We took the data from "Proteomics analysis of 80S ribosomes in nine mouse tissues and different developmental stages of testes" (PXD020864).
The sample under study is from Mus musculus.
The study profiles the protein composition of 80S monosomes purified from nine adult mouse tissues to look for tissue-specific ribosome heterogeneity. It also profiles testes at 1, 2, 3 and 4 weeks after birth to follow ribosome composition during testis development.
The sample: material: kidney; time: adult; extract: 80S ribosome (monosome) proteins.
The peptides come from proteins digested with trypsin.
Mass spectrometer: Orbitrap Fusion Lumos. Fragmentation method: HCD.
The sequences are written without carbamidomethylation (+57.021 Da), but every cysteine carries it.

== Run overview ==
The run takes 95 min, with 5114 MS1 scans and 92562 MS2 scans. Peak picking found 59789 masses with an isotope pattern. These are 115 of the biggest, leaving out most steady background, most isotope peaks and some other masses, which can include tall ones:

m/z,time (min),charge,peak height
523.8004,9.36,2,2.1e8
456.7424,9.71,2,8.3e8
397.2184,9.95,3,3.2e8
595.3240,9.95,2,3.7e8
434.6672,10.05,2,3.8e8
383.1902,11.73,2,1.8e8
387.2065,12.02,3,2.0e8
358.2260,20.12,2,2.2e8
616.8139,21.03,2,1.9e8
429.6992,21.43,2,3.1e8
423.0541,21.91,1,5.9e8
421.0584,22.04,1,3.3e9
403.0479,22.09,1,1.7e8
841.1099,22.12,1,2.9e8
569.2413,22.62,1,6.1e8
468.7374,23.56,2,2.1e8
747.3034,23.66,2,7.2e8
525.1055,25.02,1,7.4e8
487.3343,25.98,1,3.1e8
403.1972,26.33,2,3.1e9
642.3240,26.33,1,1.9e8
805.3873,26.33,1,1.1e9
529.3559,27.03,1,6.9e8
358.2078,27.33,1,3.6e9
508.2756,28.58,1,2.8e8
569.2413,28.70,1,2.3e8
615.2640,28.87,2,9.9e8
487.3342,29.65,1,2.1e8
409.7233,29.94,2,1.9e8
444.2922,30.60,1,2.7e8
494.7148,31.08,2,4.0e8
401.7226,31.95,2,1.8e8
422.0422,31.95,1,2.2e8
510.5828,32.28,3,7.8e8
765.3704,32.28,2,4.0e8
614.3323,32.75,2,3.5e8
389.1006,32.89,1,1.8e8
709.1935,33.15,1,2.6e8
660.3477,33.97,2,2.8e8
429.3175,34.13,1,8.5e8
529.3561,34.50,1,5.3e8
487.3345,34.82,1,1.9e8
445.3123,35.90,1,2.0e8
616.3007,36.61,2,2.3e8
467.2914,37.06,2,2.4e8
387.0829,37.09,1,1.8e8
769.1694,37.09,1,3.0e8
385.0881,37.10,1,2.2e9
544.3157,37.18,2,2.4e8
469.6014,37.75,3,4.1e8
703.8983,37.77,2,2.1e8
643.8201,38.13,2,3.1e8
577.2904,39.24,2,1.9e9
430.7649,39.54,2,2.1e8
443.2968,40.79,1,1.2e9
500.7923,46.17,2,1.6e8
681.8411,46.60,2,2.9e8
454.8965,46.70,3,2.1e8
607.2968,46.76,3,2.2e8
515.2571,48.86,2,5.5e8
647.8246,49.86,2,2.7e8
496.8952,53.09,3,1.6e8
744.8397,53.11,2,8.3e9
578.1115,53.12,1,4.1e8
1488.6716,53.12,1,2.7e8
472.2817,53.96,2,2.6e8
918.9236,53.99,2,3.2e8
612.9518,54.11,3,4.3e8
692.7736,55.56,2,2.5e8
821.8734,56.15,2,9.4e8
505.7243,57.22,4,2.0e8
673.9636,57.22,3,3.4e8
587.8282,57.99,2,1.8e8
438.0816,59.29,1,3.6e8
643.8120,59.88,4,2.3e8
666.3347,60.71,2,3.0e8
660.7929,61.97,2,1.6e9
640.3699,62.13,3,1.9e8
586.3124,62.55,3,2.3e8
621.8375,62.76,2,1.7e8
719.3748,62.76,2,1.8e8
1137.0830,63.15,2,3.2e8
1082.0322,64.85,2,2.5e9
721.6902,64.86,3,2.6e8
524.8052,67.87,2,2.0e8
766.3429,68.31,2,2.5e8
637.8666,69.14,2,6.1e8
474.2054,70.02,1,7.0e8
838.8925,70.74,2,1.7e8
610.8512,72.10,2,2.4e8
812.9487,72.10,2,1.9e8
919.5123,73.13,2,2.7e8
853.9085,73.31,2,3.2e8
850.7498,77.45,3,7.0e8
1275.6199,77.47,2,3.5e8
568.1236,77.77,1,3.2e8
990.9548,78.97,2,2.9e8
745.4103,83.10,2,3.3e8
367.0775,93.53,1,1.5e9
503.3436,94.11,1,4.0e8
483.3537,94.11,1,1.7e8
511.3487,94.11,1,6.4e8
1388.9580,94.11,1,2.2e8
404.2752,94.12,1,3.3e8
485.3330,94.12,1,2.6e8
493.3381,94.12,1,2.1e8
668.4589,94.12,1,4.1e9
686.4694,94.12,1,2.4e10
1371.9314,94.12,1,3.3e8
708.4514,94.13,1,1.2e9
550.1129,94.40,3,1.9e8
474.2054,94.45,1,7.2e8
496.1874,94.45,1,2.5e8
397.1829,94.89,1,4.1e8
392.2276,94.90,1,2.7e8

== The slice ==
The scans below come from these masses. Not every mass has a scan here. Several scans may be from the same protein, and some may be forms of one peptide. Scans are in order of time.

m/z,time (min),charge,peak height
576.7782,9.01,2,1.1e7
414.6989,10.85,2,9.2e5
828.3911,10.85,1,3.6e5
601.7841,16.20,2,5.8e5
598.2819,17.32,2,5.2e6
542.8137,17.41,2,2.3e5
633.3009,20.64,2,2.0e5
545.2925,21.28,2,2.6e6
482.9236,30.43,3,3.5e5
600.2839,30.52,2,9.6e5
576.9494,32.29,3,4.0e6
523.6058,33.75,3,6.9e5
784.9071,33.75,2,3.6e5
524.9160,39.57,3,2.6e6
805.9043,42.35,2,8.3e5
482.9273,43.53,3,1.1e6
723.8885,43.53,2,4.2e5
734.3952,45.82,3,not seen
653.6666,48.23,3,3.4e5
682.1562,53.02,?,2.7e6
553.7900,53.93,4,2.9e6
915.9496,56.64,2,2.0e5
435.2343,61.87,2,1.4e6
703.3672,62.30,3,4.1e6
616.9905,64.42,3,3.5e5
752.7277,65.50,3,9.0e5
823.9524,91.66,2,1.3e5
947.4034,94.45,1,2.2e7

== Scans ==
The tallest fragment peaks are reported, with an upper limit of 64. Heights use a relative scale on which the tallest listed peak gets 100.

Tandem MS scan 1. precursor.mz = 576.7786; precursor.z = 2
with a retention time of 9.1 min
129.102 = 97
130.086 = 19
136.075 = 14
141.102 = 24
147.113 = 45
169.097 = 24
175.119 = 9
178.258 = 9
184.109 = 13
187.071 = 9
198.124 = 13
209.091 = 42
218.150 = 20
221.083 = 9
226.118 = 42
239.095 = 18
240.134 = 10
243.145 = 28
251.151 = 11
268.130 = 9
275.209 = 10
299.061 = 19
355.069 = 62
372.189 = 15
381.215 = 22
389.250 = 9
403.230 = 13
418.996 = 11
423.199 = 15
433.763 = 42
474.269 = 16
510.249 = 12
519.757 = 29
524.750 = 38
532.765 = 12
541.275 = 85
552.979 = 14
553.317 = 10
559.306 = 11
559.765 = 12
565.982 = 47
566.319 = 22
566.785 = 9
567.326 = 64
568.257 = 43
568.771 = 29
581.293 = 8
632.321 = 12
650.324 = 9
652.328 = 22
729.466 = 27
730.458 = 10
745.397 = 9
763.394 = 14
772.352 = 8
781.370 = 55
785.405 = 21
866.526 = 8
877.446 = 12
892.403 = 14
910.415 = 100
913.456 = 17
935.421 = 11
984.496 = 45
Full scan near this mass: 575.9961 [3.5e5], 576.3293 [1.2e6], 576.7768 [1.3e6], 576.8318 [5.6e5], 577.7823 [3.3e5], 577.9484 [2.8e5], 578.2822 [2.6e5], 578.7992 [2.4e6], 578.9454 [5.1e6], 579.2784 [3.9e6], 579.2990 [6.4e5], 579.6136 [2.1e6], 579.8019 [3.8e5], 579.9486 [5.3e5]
Ranked matches:
* NKEEAAEYAK (prob. 99%)
Source protein: Small ribosomal subunit protein eS6 (Rps6, P62754)
Annotation: y1-18 (129.102), y1-17 (130.086), imm. Y (136.075), y1 (147.113), y2 (218.150), b2-17 (226.118), b2 (243.145), b3 (372.189), y3 (381.215), y4 (510.249), y9^2 (519.757), parent-17^2 (568.257), y5 (581.293), y6 (652.328), b7 (772.352), y7 (781.370), y8-18 (892.403), y8 (910.415), b8 (935.421)
Further peaks fit a co-eluting peptide: EGVHGGLINKK/2 at m/z 576.33, with b2 (187.071), y2 (275.209), y3 (389.250), b4 (423.199), b7 (650.324), y7 (729.466), y8 (866.526)

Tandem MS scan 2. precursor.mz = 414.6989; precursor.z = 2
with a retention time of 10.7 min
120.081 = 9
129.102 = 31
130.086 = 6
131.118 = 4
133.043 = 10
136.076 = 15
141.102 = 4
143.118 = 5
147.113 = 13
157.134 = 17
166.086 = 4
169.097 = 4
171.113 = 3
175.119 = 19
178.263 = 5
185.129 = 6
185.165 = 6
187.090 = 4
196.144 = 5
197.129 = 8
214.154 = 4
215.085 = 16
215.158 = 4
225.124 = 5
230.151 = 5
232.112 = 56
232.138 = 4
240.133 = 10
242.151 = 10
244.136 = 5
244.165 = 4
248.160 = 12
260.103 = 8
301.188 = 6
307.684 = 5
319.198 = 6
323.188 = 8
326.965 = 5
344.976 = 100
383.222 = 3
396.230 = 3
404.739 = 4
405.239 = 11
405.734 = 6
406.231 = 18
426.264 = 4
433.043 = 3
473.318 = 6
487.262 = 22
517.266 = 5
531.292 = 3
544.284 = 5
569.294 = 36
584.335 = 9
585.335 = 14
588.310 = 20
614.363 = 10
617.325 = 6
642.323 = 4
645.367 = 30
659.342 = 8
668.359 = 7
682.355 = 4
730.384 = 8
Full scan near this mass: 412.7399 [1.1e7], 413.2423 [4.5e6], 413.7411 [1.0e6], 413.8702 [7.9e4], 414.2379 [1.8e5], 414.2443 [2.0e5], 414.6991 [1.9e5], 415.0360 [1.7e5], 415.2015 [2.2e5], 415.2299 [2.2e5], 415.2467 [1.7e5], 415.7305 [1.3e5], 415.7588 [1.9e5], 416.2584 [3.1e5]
Ranked matches:
* CVYSATK (prob. 99%)
Source protein: Dehydrogenase/reductase SDR family member 6 (Bdh2, Q8JZV9)
Annotation: y1-18 (129.102), y1-17 (130.086), a1 (133.043), imm. Y (136.076), y1 (147.113), y2-18 (230.151), a2 (232.112), y2 (248.160), b2 (260.103), y3-18 (301.188), y3 (319.198), y4 (406.231), y5 (569.294), y6 (668.359)

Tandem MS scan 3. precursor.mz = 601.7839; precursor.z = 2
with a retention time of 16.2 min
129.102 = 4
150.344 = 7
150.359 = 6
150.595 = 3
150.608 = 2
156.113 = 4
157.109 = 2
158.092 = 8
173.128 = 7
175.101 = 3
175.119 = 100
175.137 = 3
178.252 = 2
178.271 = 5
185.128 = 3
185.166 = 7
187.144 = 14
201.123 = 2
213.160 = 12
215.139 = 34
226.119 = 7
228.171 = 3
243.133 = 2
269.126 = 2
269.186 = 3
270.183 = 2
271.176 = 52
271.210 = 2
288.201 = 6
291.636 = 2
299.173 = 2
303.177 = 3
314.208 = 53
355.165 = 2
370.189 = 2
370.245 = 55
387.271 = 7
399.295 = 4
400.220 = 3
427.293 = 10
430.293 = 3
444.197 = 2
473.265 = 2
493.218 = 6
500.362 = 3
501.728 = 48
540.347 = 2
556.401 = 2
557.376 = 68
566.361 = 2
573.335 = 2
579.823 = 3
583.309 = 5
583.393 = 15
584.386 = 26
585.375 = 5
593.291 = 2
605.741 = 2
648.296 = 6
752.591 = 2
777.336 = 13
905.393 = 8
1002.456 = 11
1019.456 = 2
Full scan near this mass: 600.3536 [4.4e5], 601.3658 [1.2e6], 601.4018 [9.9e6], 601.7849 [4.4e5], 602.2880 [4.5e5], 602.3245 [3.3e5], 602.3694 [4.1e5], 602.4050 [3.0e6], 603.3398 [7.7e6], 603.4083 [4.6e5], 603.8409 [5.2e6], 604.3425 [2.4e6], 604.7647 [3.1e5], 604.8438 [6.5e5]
Ranked matches:
* SLPQESEEQR (prob. 99%)
Source protein: DDRGK domain-containing protein 1 (Ddrgk1, Q80WW9)
Annotation: y1-18 (157.109), y1-17 (158.092), a2 (173.128), y1 (175.119), b2 (201.123), a3 (270.183), y2 (303.177), y7-18^2 (444.197), y8-17^2 (493.218), y8^2 (501.728), y5 (648.296), y6 (777.336), y7 (905.393), y8 (1002.456)

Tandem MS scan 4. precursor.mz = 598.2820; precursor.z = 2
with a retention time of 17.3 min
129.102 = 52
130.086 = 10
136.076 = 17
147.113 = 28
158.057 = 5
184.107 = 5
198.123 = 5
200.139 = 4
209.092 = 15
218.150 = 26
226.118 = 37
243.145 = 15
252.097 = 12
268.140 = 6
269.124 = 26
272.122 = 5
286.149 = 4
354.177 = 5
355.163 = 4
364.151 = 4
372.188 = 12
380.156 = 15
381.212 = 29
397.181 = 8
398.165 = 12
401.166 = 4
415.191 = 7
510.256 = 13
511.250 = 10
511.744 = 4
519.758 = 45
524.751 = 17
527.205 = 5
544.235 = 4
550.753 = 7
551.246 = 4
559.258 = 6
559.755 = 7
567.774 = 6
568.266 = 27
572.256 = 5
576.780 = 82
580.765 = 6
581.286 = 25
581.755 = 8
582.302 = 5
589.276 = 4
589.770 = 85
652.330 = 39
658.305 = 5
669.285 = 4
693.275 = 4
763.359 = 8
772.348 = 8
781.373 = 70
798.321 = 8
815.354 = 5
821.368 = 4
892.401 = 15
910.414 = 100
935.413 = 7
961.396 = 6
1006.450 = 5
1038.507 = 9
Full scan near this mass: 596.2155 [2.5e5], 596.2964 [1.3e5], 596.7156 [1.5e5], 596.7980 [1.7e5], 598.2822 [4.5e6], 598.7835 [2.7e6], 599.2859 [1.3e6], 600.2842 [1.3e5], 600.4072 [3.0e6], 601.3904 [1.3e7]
Against scan 1, the neutral mass is about 43.01 Da heavier. Shared peaks include that scan's y2, y3, y4, y5, y6, y7, y8 and y9^2. Shifted by that mass: scan 1's b2 to 286.149, b3 to 415.191, b7 to 815.354.
Ranked matches:
* [+43.0058]-NKEEAAEYAK (prob. 90%)
Source protein: Small ribosomal subunit protein eS6 (Rps6, P62754)
Annotation: y1-18 (129.102), y1-17 (130.086), imm. Y (136.076), y1 (147.113), b1 (158.057), y2-18 (200.139), y2 (218.150), b2-18 (268.140), b2-17 (269.124), int EAA (272.122), b2 (286.149), int AEY (364.151), y3 (381.212), b3-18 (397.181), b3-17 (398.165), int EEAA (401.166), b3 (415.191), y4 (510.256), y9-17^2 (511.250), y9^2 (519.758), b4-17 (527.205), b4 (544.235), y5 (581.286), parent-18^2 (589.276), parent-17^2 (589.770), y6 (652.330), b6-17 (669.285), y7-18 (763.359), y7 (781.373), b7-17 (798.321), b7 (815.354), y8-18 (892.401), y8 (910.414), b8-17 (961.396), y9 (1038.507)

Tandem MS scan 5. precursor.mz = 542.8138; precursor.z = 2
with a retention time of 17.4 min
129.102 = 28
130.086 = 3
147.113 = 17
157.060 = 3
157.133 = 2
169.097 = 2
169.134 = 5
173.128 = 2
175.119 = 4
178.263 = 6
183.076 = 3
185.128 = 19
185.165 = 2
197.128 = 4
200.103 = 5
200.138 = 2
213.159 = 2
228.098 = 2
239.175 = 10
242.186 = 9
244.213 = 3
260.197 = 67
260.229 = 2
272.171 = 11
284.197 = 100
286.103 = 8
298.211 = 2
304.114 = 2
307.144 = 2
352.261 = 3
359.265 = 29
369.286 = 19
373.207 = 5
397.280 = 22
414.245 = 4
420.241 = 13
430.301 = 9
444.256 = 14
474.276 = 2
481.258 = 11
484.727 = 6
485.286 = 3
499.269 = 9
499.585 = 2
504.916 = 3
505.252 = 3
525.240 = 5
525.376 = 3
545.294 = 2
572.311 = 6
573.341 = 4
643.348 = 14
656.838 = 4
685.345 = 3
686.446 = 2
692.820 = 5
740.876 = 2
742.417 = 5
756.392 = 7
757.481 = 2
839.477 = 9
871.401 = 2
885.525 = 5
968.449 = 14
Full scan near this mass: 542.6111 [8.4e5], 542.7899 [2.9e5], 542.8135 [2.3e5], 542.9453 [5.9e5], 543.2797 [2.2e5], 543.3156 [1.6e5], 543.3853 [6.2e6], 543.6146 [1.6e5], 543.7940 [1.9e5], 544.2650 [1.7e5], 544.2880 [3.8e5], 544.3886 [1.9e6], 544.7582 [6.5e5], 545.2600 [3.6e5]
Ranked matches:
* AQQALVQK[+43.0058]R (prob. 40%)
* other (prob. 60%)
Source protein: ATP synthase peripheral stalk subunit b, mitochondrial (Atp5pb, Q9CQQ7), if the peptide is right
Annotation: y1 (175.119), b2-17 (183.076), b2 (200.103), y3 (474.276), y4 (573.341), y7 (885.525)

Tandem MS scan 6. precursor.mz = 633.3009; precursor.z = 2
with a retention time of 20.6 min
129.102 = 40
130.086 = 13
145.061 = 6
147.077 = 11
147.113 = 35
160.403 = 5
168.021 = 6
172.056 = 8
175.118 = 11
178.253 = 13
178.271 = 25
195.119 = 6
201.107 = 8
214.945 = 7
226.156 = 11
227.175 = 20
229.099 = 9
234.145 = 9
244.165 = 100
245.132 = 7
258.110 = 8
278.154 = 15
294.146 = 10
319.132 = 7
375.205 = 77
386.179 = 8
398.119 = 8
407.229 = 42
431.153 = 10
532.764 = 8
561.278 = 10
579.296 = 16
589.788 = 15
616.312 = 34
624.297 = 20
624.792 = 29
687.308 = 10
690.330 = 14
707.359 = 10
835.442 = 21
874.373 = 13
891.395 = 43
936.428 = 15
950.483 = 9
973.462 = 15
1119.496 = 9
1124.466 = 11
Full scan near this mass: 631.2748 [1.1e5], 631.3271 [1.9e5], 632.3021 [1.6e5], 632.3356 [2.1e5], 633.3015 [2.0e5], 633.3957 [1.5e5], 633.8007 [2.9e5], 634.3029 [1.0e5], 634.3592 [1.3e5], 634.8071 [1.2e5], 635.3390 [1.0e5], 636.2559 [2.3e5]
Ranked matches:
* SGGNDKQGFPMK (prob. 99%)
Source protein: Small ribosomal subunit protein eS6 (Rps6, P62754)
Annotation: y1-18 (129.102), y1-17 (130.086), b2 (145.061), y1 (147.113), int PM-28 (201.107), int PM (229.099), y2 (278.154), y3 (375.205), b5 (431.153), y9^2 (532.764), y10^2 (561.278), y5 (579.296), y11^2 (589.788), parent-18^2 (624.297), parent-17^2 (624.792), b7 (687.308), y6-17 (690.330), y6 (707.359), y7 (835.442), b9-17 (874.373), b9 (891.395), y8 (950.483), b11 (1119.496)

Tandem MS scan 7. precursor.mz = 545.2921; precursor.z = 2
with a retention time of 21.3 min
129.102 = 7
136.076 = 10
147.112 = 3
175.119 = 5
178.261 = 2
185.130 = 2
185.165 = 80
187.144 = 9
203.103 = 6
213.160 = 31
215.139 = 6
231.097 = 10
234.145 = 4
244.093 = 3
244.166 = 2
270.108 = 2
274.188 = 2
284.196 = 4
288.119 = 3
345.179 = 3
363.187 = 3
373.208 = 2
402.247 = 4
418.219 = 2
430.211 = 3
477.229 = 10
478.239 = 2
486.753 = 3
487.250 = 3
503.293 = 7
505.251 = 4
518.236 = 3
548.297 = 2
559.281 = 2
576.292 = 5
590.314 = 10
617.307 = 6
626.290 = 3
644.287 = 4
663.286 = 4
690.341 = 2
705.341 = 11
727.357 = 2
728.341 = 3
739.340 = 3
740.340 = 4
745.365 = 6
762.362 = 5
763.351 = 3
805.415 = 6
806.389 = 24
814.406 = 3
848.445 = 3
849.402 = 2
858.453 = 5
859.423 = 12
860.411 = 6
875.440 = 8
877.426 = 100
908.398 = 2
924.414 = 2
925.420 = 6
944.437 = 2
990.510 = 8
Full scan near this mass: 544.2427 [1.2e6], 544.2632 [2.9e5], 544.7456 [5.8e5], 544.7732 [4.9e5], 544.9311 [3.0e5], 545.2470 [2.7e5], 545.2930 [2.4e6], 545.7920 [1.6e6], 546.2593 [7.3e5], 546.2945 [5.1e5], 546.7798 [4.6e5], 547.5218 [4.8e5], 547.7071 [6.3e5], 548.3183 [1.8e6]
Ranked matches:
* VIATDINESK (prob. 99%)
Source protein: Dehydrogenase/reductase SDR family member 6 (Bdh2, Q8JZV9)
Annotation: y1-18 (129.102), y1 (147.112), int IA (185.130), a2 (185.165), b2 (213.160), y2 (234.145), int NE (244.093), int ATD-18 (270.108), b3 (284.196), int ATD (288.119), y3-18 (345.179), y3 (363.187), y8-18^2 (430.211), y4 (477.229), y9-18^2 (486.753), y9-17^2 (487.250), y5 (590.314), y6 (705.341), y7 (806.389), y8-18 (859.423), y8 (877.426), y9 (990.510)
Further peaks fit a co-eluting peptide: TEIQVNCPK/2 at m/z 544.77, with b2 (231.097), y2 (244.166), y4 (518.236), y5 (617.307), y6 (745.365), y7 (858.453)

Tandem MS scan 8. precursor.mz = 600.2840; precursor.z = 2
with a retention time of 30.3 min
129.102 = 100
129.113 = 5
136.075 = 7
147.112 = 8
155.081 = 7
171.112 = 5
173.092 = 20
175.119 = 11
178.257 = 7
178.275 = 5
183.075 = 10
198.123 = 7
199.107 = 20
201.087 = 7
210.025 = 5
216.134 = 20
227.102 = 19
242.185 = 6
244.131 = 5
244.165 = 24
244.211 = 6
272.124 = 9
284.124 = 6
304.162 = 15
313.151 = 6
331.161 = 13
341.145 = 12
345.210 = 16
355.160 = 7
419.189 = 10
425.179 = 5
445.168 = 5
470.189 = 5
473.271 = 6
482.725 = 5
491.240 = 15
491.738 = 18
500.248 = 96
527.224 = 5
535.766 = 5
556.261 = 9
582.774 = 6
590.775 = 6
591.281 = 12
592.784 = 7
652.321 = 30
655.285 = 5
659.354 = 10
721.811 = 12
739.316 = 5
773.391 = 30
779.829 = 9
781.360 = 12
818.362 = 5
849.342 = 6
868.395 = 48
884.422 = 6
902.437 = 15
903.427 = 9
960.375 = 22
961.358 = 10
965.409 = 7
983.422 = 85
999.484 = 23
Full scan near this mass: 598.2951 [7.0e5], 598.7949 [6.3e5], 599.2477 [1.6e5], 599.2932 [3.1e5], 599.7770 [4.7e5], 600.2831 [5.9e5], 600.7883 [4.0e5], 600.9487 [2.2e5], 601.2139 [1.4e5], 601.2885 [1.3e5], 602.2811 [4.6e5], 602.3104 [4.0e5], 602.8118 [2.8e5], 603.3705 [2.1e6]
Ranked matches:
* EAPENWQTPK (prob. 90%)
Source protein: Small ribosomal subunit protein mS38 (Aurkaip1, Q9DCJ7)
Annotation: y1-18 (129.102), y1 (147.112), a2 (173.092), b2-18 (183.075), b2 (201.087), y2 (244.165), int PEN (341.145), y3 (345.210), y4 (473.271), y8-18^2 (491.240), y8-17^2 (491.738), y8^2 (500.248), int PENW (527.224), y9^2 (535.766), parent-18^2 (591.281), int PENWQ (655.285), y5 (659.354), y6 (773.391), y7-18 (884.422), y7 (902.437), y8 (999.484)

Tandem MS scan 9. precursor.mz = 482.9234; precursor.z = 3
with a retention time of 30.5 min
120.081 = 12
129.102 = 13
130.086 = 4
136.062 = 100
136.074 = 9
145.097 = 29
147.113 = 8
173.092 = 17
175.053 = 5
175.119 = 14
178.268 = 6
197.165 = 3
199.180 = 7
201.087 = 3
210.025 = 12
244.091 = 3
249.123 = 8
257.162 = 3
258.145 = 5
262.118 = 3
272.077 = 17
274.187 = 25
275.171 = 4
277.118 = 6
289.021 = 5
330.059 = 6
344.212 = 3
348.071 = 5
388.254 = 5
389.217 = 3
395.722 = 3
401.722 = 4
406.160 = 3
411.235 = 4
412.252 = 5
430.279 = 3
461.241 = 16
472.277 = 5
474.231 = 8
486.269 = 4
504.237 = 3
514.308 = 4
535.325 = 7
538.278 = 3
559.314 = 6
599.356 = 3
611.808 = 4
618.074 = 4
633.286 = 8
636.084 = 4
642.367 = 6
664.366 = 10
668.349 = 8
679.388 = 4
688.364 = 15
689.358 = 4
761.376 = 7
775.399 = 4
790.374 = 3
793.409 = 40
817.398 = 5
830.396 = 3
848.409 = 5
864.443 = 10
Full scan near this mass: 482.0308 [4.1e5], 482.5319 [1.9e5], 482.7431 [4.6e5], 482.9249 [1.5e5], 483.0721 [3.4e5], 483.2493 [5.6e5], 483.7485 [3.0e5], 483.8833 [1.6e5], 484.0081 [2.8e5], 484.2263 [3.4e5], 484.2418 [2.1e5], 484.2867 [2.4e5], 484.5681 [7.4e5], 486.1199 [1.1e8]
Ranked matches: no reliable match

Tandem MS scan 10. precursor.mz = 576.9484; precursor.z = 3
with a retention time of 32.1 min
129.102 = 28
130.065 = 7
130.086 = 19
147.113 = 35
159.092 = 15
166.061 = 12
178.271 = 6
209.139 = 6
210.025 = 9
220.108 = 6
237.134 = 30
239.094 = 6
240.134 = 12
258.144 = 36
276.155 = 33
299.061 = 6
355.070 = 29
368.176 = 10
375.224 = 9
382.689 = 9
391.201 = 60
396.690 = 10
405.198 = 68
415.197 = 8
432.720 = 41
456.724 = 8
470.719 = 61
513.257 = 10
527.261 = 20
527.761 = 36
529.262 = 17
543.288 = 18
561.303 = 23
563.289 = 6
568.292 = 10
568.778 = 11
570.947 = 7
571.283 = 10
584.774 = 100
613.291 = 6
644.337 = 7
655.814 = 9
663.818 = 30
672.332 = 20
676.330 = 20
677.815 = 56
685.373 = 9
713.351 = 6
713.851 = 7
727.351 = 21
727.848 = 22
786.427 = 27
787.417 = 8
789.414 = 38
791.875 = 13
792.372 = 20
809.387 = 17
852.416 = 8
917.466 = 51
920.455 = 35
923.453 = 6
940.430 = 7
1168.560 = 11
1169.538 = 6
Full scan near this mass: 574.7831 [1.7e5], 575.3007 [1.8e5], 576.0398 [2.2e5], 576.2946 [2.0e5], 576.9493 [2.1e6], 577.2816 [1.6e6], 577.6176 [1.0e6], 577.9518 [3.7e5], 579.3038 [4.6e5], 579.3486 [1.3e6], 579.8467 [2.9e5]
Ranked matches:
* RKEEEHMIDWVEK (prob. 99%)
Source protein: ATP synthase peripheral stalk subunit b, mitochondrial (Atp5pb, Q9CQQ7)
Annotation: y1-18 (129.102), y1-17 (130.086), y1 (147.113), imm. W (159.092), y2-18 (258.144), y2 (276.155), y3 (375.224), b6-17^2 (396.690), b6^2 (405.198), int IDW (415.197), b7^2 (470.719), b8^2 (527.261), y8^2 (529.262), b4 (543.288), y4 (561.303), parent-18^3 (570.947), parent-18^3+i (571.283), b9^2 (584.774), a5 (644.337), b5 (672.332), y5 (676.330), b10^2 (677.815), b11^2 (727.351), b11^2+i (727.848), y6 (789.414), b12^2 (791.875), b12^2+i (792.372), b6 (809.387), y7 (920.455), b7 (940.430), y9-17 (1169.538)

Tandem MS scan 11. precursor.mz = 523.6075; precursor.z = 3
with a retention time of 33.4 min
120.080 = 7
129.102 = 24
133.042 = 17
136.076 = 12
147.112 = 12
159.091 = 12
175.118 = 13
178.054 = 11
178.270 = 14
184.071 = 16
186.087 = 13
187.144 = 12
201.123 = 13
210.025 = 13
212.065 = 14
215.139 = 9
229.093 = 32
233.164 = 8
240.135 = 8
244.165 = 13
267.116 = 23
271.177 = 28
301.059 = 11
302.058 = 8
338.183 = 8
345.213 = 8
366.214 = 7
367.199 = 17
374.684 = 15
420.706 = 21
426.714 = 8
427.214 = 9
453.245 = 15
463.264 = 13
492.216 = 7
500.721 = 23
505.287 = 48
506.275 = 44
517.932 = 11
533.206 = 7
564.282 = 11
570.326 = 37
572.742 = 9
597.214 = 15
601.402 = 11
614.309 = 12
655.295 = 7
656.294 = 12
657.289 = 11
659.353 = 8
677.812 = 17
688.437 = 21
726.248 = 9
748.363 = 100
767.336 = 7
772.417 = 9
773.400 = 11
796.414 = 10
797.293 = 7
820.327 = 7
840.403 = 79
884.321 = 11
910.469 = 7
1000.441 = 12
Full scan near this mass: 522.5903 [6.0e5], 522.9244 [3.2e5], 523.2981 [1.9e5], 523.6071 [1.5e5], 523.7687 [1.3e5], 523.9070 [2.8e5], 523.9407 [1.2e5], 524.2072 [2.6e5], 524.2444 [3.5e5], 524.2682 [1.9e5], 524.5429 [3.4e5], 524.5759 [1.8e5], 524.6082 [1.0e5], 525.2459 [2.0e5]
Compared with scan 8, the neutral mass is about 369.25 Da heavier. Shared peaks include that scan's y1, y2, y3, y5 and y6. Moved by the same mass: scan 8's b2 to 570.326 (b6 here).
Ranked matches:
* AGLKEAPENWQTPK (prob. 90%)
Source protein: Small ribosomal subunit protein mS38 (Aurkaip1, Q9DCJ7)
Annotation: y1-18 (129.102), y1 (147.112), imm. W (159.091), y2 (244.165), y3 (345.213), parent-17^3 (517.932), b6 (570.326), y5 (659.353), y6 (773.400), b8 (796.414), b9 (910.469)

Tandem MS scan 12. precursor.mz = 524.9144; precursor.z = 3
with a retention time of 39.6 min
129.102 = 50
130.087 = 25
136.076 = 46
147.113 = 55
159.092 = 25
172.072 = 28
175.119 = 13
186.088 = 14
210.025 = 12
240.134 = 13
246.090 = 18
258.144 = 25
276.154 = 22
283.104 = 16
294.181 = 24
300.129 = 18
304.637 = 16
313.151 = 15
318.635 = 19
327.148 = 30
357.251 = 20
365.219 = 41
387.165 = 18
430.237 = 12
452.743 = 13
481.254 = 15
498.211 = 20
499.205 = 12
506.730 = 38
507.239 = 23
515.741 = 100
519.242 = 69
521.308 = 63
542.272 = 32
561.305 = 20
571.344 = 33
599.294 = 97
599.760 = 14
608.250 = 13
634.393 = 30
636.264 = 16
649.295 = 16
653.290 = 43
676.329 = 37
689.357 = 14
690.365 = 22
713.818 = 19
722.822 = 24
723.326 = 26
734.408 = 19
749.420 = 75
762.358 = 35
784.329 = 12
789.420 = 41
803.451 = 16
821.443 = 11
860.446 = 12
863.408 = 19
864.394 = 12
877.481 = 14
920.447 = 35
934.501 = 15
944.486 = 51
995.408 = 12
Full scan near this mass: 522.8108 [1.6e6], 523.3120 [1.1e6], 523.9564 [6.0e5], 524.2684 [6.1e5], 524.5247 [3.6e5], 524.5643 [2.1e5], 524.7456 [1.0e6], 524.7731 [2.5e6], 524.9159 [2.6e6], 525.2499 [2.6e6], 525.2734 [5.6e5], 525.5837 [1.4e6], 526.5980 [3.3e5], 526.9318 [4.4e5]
Compared with scan 10, the neutral mass is about 156.10 Da lighter. Shared peaks include that scan's y1, y2, y4, y5, y6 and y7. Shifted by that mass, divided by the ion's charge: scan 10's b6 to 653.290 (b5 here), b6^2 to 327.148 (b5^2 here), b7 to 784.329 (b6 here), b9^2 to 506.730 (b8^2 here), b10^2 to 599.760 (b9^2 here).
Ranked matches:
* KEEEHMIDWVEK (prob. 99%)
Source protein: ATP synthase peripheral stalk subunit b, mitochondrial (Atp5pb, Q9CQQ7)
Annotation: y1-18 (129.102), y1-17 (130.087), y1 (147.113), imm. W (159.092), b2-18 (240.134), b2 (258.144), y2 (276.154), b5-17^2 (318.635), b5^2 (327.148), b4-18 (498.211), b4-17 (499.205), b8^2 (506.730), parent-17^3 (519.242), y4 (561.305), b9^2 (599.760), b5-17 (636.264), b10^2 (649.295), b5 (653.290), y5 (676.329), b11^2 (713.818), y11^2 (722.822), y11^2+i (723.326), b6 (784.329), y6 (789.420), y7 (920.447), b8-17 (995.408)
Further peaks fit a co-eluting peptide: NGQDLGVAFK/2 at m/z 524.77, with b2 (172.072), y2 (294.181), b3 (300.129), y3 (365.219), y5 (521.308), y6 (634.393), y7 (749.420), y8 (877.481), y9 (934.501)

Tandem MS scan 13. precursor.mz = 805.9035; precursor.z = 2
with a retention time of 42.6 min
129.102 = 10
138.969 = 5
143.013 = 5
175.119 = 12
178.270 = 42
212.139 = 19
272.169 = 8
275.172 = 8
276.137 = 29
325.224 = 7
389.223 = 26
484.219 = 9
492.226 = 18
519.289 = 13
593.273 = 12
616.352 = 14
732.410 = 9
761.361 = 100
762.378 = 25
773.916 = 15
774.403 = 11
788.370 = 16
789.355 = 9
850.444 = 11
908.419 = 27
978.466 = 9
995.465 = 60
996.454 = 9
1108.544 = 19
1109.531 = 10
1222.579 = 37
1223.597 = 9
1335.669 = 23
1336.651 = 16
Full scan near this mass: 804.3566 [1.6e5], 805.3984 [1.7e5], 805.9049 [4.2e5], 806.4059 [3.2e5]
Ranked matches:
* M[+15.9949]KLNISFPATGCQK (prob. 99%)
Source protein: Small ribosomal subunit protein eS6 (Rps6, P62754)
Annotation: y1-18 (129.102), b2-64 (212.139), y2 (275.172), b2 (276.137), b3-64 (325.224), b3 (389.223), y4 (492.226), y5 (593.273), b5 (616.352), y7 (761.361), b7 (850.444), y8 (908.419), y9 (995.465), y10 (1108.544), y11 (1222.579), y12 (1335.669), b12 (1336.651)

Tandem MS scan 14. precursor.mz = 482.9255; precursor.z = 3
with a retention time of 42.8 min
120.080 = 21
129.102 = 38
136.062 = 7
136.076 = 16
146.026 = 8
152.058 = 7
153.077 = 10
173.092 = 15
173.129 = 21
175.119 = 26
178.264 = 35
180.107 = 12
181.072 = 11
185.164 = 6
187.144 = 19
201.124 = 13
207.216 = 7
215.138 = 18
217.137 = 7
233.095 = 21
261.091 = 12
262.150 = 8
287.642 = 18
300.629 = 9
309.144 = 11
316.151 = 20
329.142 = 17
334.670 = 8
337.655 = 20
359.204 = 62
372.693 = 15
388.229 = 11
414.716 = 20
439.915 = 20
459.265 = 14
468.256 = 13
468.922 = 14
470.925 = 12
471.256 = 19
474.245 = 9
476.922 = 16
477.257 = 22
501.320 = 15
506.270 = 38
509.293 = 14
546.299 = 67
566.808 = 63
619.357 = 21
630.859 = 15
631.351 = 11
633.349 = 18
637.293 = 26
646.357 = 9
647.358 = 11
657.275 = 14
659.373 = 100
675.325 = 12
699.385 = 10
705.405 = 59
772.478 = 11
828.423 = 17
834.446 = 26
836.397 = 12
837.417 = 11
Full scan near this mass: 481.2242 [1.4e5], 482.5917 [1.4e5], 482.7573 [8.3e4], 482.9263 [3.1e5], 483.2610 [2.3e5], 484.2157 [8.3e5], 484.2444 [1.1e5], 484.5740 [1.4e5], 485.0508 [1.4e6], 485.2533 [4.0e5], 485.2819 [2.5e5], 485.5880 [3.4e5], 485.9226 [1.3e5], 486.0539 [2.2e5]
Ranked matches:
* [+42.0106]-SGKDRIEIFPSR (prob. 99%)
Source protein: V-type proton ATPase subunit D (Atp6v1d, P57746)
Annotation: imm. F (120.080), y1 (175.119), y3^2 (180.107), y2 (262.150), y3 (359.204), b7^2 (414.716), y11^3 (439.915), b8^2 (471.256), parent-18^3 (476.922), parent-17^3 (477.257), y4 (506.270), y8^2 (509.293), y9^2 (566.808), y5 (619.357), y10^2 (630.859), y11^2 (659.373), b6 (699.385), b7 (828.423)

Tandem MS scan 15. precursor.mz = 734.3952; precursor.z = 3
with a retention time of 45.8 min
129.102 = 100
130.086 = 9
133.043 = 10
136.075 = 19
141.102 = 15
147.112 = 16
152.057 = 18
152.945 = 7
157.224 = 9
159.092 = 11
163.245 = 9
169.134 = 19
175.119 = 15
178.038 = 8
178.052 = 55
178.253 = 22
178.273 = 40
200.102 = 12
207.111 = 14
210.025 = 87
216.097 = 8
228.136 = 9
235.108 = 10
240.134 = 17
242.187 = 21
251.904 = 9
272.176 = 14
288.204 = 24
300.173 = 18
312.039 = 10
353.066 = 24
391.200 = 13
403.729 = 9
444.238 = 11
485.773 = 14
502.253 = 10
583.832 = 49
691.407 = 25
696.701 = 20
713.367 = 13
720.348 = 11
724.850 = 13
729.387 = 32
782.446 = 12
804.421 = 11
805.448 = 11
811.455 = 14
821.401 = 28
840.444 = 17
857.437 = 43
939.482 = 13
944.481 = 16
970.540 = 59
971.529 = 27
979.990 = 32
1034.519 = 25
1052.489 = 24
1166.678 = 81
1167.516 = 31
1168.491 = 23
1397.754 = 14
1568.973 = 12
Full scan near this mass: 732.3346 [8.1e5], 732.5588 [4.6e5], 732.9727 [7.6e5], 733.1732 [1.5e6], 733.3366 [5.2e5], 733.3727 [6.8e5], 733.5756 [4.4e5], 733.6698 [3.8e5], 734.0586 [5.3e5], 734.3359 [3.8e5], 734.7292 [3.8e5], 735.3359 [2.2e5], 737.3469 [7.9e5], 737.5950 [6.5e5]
Ranked matches:
* LKAYEAQTEPVLQYYQKK isolated at M+1 (prob. 90%)
Source protein: GTP:AMP phosphotransferase AK3, mitochondrial (Ak3, Q9WTP7)
Annotation: y1-18 (129.102), y1-17 (130.086), imm. Y (136.075), y1 (147.112), b2 (242.187), b8-18^2 (444.238), y7^2 (485.773), y9^2 (583.832), y5 (729.387), b7 (804.421), y6 (857.437), y15^2 (944.481), y7 (970.540), y16^2 (979.990), b9 (1034.519), y9 (1166.678)

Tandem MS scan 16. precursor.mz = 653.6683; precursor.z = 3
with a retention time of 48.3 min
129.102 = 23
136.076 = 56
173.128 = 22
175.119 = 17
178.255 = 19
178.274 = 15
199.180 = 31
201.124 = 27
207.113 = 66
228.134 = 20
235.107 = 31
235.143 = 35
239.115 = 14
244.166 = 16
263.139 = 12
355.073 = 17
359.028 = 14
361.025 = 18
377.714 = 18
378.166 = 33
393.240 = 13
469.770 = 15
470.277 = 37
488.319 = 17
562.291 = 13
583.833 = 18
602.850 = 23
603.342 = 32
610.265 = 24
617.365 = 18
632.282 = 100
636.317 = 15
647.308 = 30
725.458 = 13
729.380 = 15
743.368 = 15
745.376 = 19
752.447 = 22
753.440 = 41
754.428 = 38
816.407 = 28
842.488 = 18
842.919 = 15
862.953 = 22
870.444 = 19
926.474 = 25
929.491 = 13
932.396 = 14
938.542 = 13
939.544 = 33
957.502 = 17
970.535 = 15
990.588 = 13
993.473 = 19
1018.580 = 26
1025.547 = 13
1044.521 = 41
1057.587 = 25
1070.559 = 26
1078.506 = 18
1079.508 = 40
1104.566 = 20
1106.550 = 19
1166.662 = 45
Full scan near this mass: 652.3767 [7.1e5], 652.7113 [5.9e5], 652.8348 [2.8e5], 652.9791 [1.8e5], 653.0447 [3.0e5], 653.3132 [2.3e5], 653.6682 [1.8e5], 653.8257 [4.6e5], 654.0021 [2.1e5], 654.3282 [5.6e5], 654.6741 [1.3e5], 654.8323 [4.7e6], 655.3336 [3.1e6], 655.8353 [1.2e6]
Ranked matches:
* AYEAQTEPVLQYYQKK (prob. 85%)
* other (prob. 15%)
Source protein: GTP:AMP phosphotransferase AK3, mitochondrial (Ak3, Q9WTP7)
Annotation: y1-18 (129.102), imm. Y (136.076), a2 (207.113), b2 (235.107), y9^2 (583.833), y5 (729.380), y14^2 (862.953), y7 (970.535), y9 (1166.662)
Further peaks fit a co-eluting peptide: GCSHTFIEVGDHESLLR/3 at m/z 652.98, with y1 (175.119), y4 (488.319), y5 (617.365), y8 (926.474), b8 (932.396)

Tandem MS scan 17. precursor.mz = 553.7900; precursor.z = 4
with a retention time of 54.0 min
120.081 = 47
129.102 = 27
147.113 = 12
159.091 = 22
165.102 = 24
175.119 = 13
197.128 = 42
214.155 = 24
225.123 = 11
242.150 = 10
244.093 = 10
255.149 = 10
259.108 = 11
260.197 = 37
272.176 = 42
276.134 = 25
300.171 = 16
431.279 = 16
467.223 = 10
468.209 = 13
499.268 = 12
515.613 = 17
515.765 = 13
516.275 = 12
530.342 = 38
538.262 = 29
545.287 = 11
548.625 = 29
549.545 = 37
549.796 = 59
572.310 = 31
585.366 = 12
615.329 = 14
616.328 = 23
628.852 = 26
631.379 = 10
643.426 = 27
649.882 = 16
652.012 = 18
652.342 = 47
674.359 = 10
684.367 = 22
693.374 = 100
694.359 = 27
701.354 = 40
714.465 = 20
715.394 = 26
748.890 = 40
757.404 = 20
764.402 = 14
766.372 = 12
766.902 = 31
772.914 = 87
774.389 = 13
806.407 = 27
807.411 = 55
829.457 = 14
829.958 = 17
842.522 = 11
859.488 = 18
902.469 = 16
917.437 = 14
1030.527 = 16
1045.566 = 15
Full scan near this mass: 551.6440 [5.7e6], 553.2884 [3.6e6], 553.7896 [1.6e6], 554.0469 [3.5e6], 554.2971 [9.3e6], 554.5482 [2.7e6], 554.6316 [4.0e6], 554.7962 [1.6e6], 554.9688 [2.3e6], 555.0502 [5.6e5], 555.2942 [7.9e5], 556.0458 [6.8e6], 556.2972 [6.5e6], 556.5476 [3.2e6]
Ranked matches:
* [-17.0265]-QIQDAIDM[+15.9949]EKAQQALVQKR (prob. 99%)
Source protein: ATP synthase peripheral stalk subunit b, mitochondrial (Atp5pb, Q9CQQ7)
Annotation: y1 (175.119), a2 (197.128), b2 (225.123), b4 (468.209), y4 (530.342), y10^2 (585.366), y5 (643.426), y11^2 (649.882), y6 (714.465), y7 (842.522)
Further peaks fit a co-eluting peptide: KSADTLWDIQKDLK/3 at m/z 554.30, with y1 (147.113), y2 (260.197), b6 (616.328), y5 (631.379), y7 (859.488), b8 (917.437), b9 (1030.527), y8 (1045.566)

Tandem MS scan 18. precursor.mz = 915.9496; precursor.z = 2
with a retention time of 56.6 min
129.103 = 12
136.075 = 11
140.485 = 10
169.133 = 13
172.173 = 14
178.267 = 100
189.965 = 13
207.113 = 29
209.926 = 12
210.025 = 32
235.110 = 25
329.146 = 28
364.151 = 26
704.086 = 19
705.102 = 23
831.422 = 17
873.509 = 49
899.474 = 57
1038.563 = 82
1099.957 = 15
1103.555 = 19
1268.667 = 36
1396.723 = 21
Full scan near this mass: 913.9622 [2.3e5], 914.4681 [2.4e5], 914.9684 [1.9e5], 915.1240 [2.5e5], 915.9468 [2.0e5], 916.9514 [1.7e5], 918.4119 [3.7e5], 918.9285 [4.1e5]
Ranked matches:
* AYEAQTEPVLQYYQK (prob. 90%)
Source protein: GTP:AMP phosphotransferase AK3, mitochondrial (Ak3, Q9WTP7)
Annotation: y1-18 (129.103), imm. Y (136.075), a2 (207.113), b2 (235.110), int EAQ (329.146), b3 (364.151), y8 (1038.563), y10 (1268.667), y11 (1396.723)

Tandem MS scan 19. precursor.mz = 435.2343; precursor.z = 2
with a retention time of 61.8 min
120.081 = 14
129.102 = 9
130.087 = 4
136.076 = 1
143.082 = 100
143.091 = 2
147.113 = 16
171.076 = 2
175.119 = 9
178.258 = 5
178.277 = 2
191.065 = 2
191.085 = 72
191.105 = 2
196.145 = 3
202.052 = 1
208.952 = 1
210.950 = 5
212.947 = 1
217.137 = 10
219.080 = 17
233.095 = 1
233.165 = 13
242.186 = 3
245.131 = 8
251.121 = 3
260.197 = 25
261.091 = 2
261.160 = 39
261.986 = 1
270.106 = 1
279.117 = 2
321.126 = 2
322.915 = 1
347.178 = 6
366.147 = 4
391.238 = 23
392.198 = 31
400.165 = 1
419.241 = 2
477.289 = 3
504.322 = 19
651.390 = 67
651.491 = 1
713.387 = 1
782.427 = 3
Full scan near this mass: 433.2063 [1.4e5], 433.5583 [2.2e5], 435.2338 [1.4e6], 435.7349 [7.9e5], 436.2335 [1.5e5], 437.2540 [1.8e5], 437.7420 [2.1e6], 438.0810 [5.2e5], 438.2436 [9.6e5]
Ranked matches:
* SMFLMIK (prob. 99%)
Source protein: Dehydrogenase/reductase SDR family member 6 (Bdh2, Q8JZV9)
Annotation: imm. F (120.081), y1-18 (129.102), y1-17 (130.087), y1 (147.113), a2 (191.085), int LM-28 (217.137), b2 (219.080), int FL-28 (233.165), y2-18 (242.186), int LM (245.131), int MF-28 (251.121), y2 (260.197), int FL (261.160), int MF (279.117), b3 (366.147), y3 (391.238), int MFL (392.198), y4 (504.322), y5 (651.390), y6 (782.427)

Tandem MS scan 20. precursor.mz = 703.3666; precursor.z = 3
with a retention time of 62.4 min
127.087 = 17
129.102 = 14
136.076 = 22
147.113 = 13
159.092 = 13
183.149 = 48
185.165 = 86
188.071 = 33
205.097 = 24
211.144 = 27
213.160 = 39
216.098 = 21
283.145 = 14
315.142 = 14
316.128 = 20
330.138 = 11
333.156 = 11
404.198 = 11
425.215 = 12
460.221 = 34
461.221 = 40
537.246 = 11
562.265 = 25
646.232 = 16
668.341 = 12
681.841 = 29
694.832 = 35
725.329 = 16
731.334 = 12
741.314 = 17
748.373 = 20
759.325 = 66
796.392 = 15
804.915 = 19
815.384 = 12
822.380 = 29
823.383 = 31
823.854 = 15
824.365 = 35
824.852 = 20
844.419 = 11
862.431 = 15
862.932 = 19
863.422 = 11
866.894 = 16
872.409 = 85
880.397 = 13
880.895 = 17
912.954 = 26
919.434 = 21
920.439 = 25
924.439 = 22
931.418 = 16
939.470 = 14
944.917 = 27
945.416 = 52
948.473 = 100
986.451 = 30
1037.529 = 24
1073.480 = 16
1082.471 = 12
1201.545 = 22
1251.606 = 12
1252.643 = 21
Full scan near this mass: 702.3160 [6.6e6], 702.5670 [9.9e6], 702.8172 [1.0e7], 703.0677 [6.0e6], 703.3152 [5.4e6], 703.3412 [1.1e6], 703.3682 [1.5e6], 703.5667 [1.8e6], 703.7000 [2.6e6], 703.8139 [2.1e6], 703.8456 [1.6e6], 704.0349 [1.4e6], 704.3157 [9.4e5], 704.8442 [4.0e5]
Ranked matches:
* VIATDINESKLQELESYR (prob. 99%)
Source protein: Dehydrogenase/reductase SDR family member 6 (Bdh2, Q8JZV9)
Annotation: imm. Y (136.076), a2 (185.165), b2 (213.160), y3 (425.215), y12^2 (748.373), y6 (796.392), y13^2 (804.915), y14^2 (862.431), y14^2+i (862.932), y15^2 (912.954), y7 (924.439), y16-18^2 (939.470), y16^2 (948.473), y8 (1037.529), y10 (1252.643)

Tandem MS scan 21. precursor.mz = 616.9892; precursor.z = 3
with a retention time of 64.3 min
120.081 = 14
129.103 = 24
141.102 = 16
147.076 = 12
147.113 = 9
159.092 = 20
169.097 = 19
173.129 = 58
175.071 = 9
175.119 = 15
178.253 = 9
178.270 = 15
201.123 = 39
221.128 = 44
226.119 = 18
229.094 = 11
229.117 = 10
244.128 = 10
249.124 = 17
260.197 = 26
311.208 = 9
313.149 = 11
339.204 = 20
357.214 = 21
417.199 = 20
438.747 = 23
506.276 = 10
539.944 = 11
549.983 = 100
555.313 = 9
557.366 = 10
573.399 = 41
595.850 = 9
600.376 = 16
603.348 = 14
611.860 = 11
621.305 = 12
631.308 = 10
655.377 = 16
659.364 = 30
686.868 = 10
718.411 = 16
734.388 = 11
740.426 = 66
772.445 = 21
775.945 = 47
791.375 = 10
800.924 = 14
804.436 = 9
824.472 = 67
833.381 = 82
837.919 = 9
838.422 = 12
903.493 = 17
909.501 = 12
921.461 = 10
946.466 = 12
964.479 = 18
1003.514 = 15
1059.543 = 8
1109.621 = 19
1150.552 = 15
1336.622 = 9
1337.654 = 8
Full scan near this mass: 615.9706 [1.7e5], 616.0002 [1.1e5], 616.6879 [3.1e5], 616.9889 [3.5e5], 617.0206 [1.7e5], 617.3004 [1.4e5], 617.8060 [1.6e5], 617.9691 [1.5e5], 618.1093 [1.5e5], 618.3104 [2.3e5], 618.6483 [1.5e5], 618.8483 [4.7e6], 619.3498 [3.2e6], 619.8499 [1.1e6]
Ranked matches:
* TFIDQGKLIPDDVMTR (prob. 99%)
Source protein: GTP:AMP phosphotransferase AK3, mitochondrial (Ak3, Q9WTP7)
Annotation: imm. F (120.081), y1 (175.119), a2 (221.128), b2 (249.124), y7^2 (417.199), y4 (506.276), y5 (621.305), y12^2 (686.868), y14^2 (800.924), y7 (833.381), b15^2 (837.919), b15^2+i (838.422), b8 (903.493), y8 (946.466), y9 (1059.543)
Further peaks fit a co-eluting peptide: SLPAGSLISLHIYALHR/3 at m/z 616.68, with b2 (201.123), y5 (659.364), y6 (772.445), y7 (909.501), y9 (1109.621)

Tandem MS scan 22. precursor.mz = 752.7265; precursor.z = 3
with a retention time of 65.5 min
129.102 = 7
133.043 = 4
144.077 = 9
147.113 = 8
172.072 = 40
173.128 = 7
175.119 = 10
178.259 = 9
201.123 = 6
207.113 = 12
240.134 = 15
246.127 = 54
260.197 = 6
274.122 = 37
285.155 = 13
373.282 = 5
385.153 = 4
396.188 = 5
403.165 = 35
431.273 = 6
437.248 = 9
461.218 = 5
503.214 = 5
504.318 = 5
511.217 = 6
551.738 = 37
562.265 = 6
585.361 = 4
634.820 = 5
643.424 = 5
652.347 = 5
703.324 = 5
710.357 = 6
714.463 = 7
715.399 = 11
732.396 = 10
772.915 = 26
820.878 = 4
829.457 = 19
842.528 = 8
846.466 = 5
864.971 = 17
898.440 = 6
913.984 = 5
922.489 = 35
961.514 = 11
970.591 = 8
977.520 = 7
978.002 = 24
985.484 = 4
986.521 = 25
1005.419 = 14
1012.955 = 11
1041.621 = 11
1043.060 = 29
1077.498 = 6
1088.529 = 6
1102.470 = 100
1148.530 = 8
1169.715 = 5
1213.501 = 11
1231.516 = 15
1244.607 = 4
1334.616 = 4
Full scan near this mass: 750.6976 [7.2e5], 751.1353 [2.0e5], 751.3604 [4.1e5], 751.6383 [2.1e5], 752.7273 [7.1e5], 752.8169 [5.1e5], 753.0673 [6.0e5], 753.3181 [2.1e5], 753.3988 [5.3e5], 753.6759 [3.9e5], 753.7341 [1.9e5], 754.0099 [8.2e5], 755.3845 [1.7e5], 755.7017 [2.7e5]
Against scan 17, the neutral mass is about 44.03 Da heavier. Recurring here: that scan's y1, y5, y6, y7 and y10^2.
Ranked matches:
* [+43.0058]-QIQDAIDMEKAQQALVQKR (prob. 85%)
* other (prob. 15%)
Source protein: ATP synthase peripheral stalk subunit b, mitochondrial (Atp5pb, Q9CQQ7)
Annotation: a1 (144.077), b1 (172.072), y1 (175.119), b2 (285.155), b3-17 (396.188), y3 (431.273), b4-17 (511.217), y10^2 (585.361), y5 (643.424), y6 (714.463), y12^2 (715.399), y13^2 (772.915), y14^2 (829.457), y7 (842.528), y15^2 (864.971), y16-17^2 (913.984), y16^2 (922.489), y8 (970.591), y17-18^2 (977.520), y17-17^2 (978.002), y17^2 (986.521), y9 (1041.621), y18^2 (1043.060), y10 (1169.715)

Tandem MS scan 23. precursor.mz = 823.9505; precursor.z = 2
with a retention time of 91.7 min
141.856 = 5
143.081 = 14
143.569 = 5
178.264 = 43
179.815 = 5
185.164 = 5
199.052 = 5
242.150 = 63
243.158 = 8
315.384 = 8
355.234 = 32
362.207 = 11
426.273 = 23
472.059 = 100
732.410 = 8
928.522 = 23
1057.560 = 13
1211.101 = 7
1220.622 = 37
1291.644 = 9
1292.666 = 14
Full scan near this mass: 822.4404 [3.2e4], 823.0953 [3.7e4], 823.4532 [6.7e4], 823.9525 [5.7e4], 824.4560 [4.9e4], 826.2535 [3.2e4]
Ranked matches:
* [+43.0058]-VVLLEDLAFQMGLR (prob. 40%)
* other (prob. 60%)
Source protein: DDRGK domain-containing protein 1 (Ddrgk1, Q80WW9), if the peptide is right
Annotation: b1 (143.081), b2 (242.150), b3 (355.234), y11 (1292.666)

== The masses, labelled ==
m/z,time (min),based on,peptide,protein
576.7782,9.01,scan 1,NKEEAAEYAK,Rps6
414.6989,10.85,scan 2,CVYSATK,Bdh2
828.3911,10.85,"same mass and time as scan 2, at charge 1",CVYSATK,Bdh2
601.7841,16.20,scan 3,SLPQESEEQR,Ddrgk1
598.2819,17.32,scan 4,[+43.0058]-NKEEAAEYAK,Rps6
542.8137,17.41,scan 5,AQQALVQK[+43.0058]R (only a guess),"Atp5pb, if the peptide is right"
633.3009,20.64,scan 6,SGGNDKQGFPMK,Rps6
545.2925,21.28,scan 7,VIATDINESK,Bdh2
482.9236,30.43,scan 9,no label,-
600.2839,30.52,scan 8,EAPENWQTPK,Aurkaip1
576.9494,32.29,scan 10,RKEEEHMIDWVEK,Atp5pb
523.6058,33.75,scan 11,AGLKEAPENWQTPK,Aurkaip1
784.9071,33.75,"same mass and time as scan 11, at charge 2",AGLKEAPENWQTPK,Aurkaip1
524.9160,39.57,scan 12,KEEEHMIDWVEK,Atp5pb
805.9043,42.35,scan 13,M[+15.9949]KLNISFPATGCQK,Rps6
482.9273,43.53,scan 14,[+42.0106]-SGKDRIEIFPSR,Atp6v1d
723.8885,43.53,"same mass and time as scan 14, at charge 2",[+42.0106]-SGKDRIEIFPSR,Atp6v1d
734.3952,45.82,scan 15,LKAYEAQTEPVLQYYQKK isolated at M+1,Ak3
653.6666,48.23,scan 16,AYEAQTEPVLQYYQKK,Ak3
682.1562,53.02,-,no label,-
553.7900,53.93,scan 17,[-17.0265]-QIQDAIDM[+15.9949]EKAQQALVQKR,Atp5pb
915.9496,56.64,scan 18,AYEAQTEPVLQYYQK,Ak3
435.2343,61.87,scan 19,SMFLMIK,Bdh2
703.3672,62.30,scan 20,VIATDINESKLQELESYR,Bdh2
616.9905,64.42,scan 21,TFIDQGKLIPDDVMTR,Ak3
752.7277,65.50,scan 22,[+43.0058]-QIQDAIDMEKAQQALVQKR,Atp5pb
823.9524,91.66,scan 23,[+43.0058]-VVLLEDLAFQMGLR (only a guess),"Ddrgk1, if the peptide is right"
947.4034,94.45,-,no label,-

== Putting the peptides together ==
- Scans 1, 4, 6 and 13: 3 peptides of Small ribosomal subunit protein eS6 (Rps6, P62754). These scans cover residues 1-14, 53-64 and 202-211 of its 249 residues.
- Scans 2, 7, 19 and 20: 4 peptides of Dehydrogenase/reductase SDR family member 6 (Bdh2, Q8JZV9). These scans cover residues 33-50, 108-114 and 145-151 of its 245 residues.
- Scans 8 and 11: 2 peptides of Small ribosomal subunit protein mS38 (Aurkaip1, Q9DCJ7). These scans cover residues 181-194 of its 200 residues.
- Scans 10, 12, 17 and 22: 3 peptides of ATP synthase peripheral stalk subunit b, mitochondrial (Atp5pb, Q9CQQ7). These scans cover residues 145-163 and 209-221 of its 256 residues. Scan 5 may belong here too.
- Scans 15, 16, 18 and 21: 4 peptides of GTP:AMP phosphotransferase AK3, mitochondrial (Ak3, Q9WTP7). These scans cover residues 58-73 and 173-190 of its 227 residues.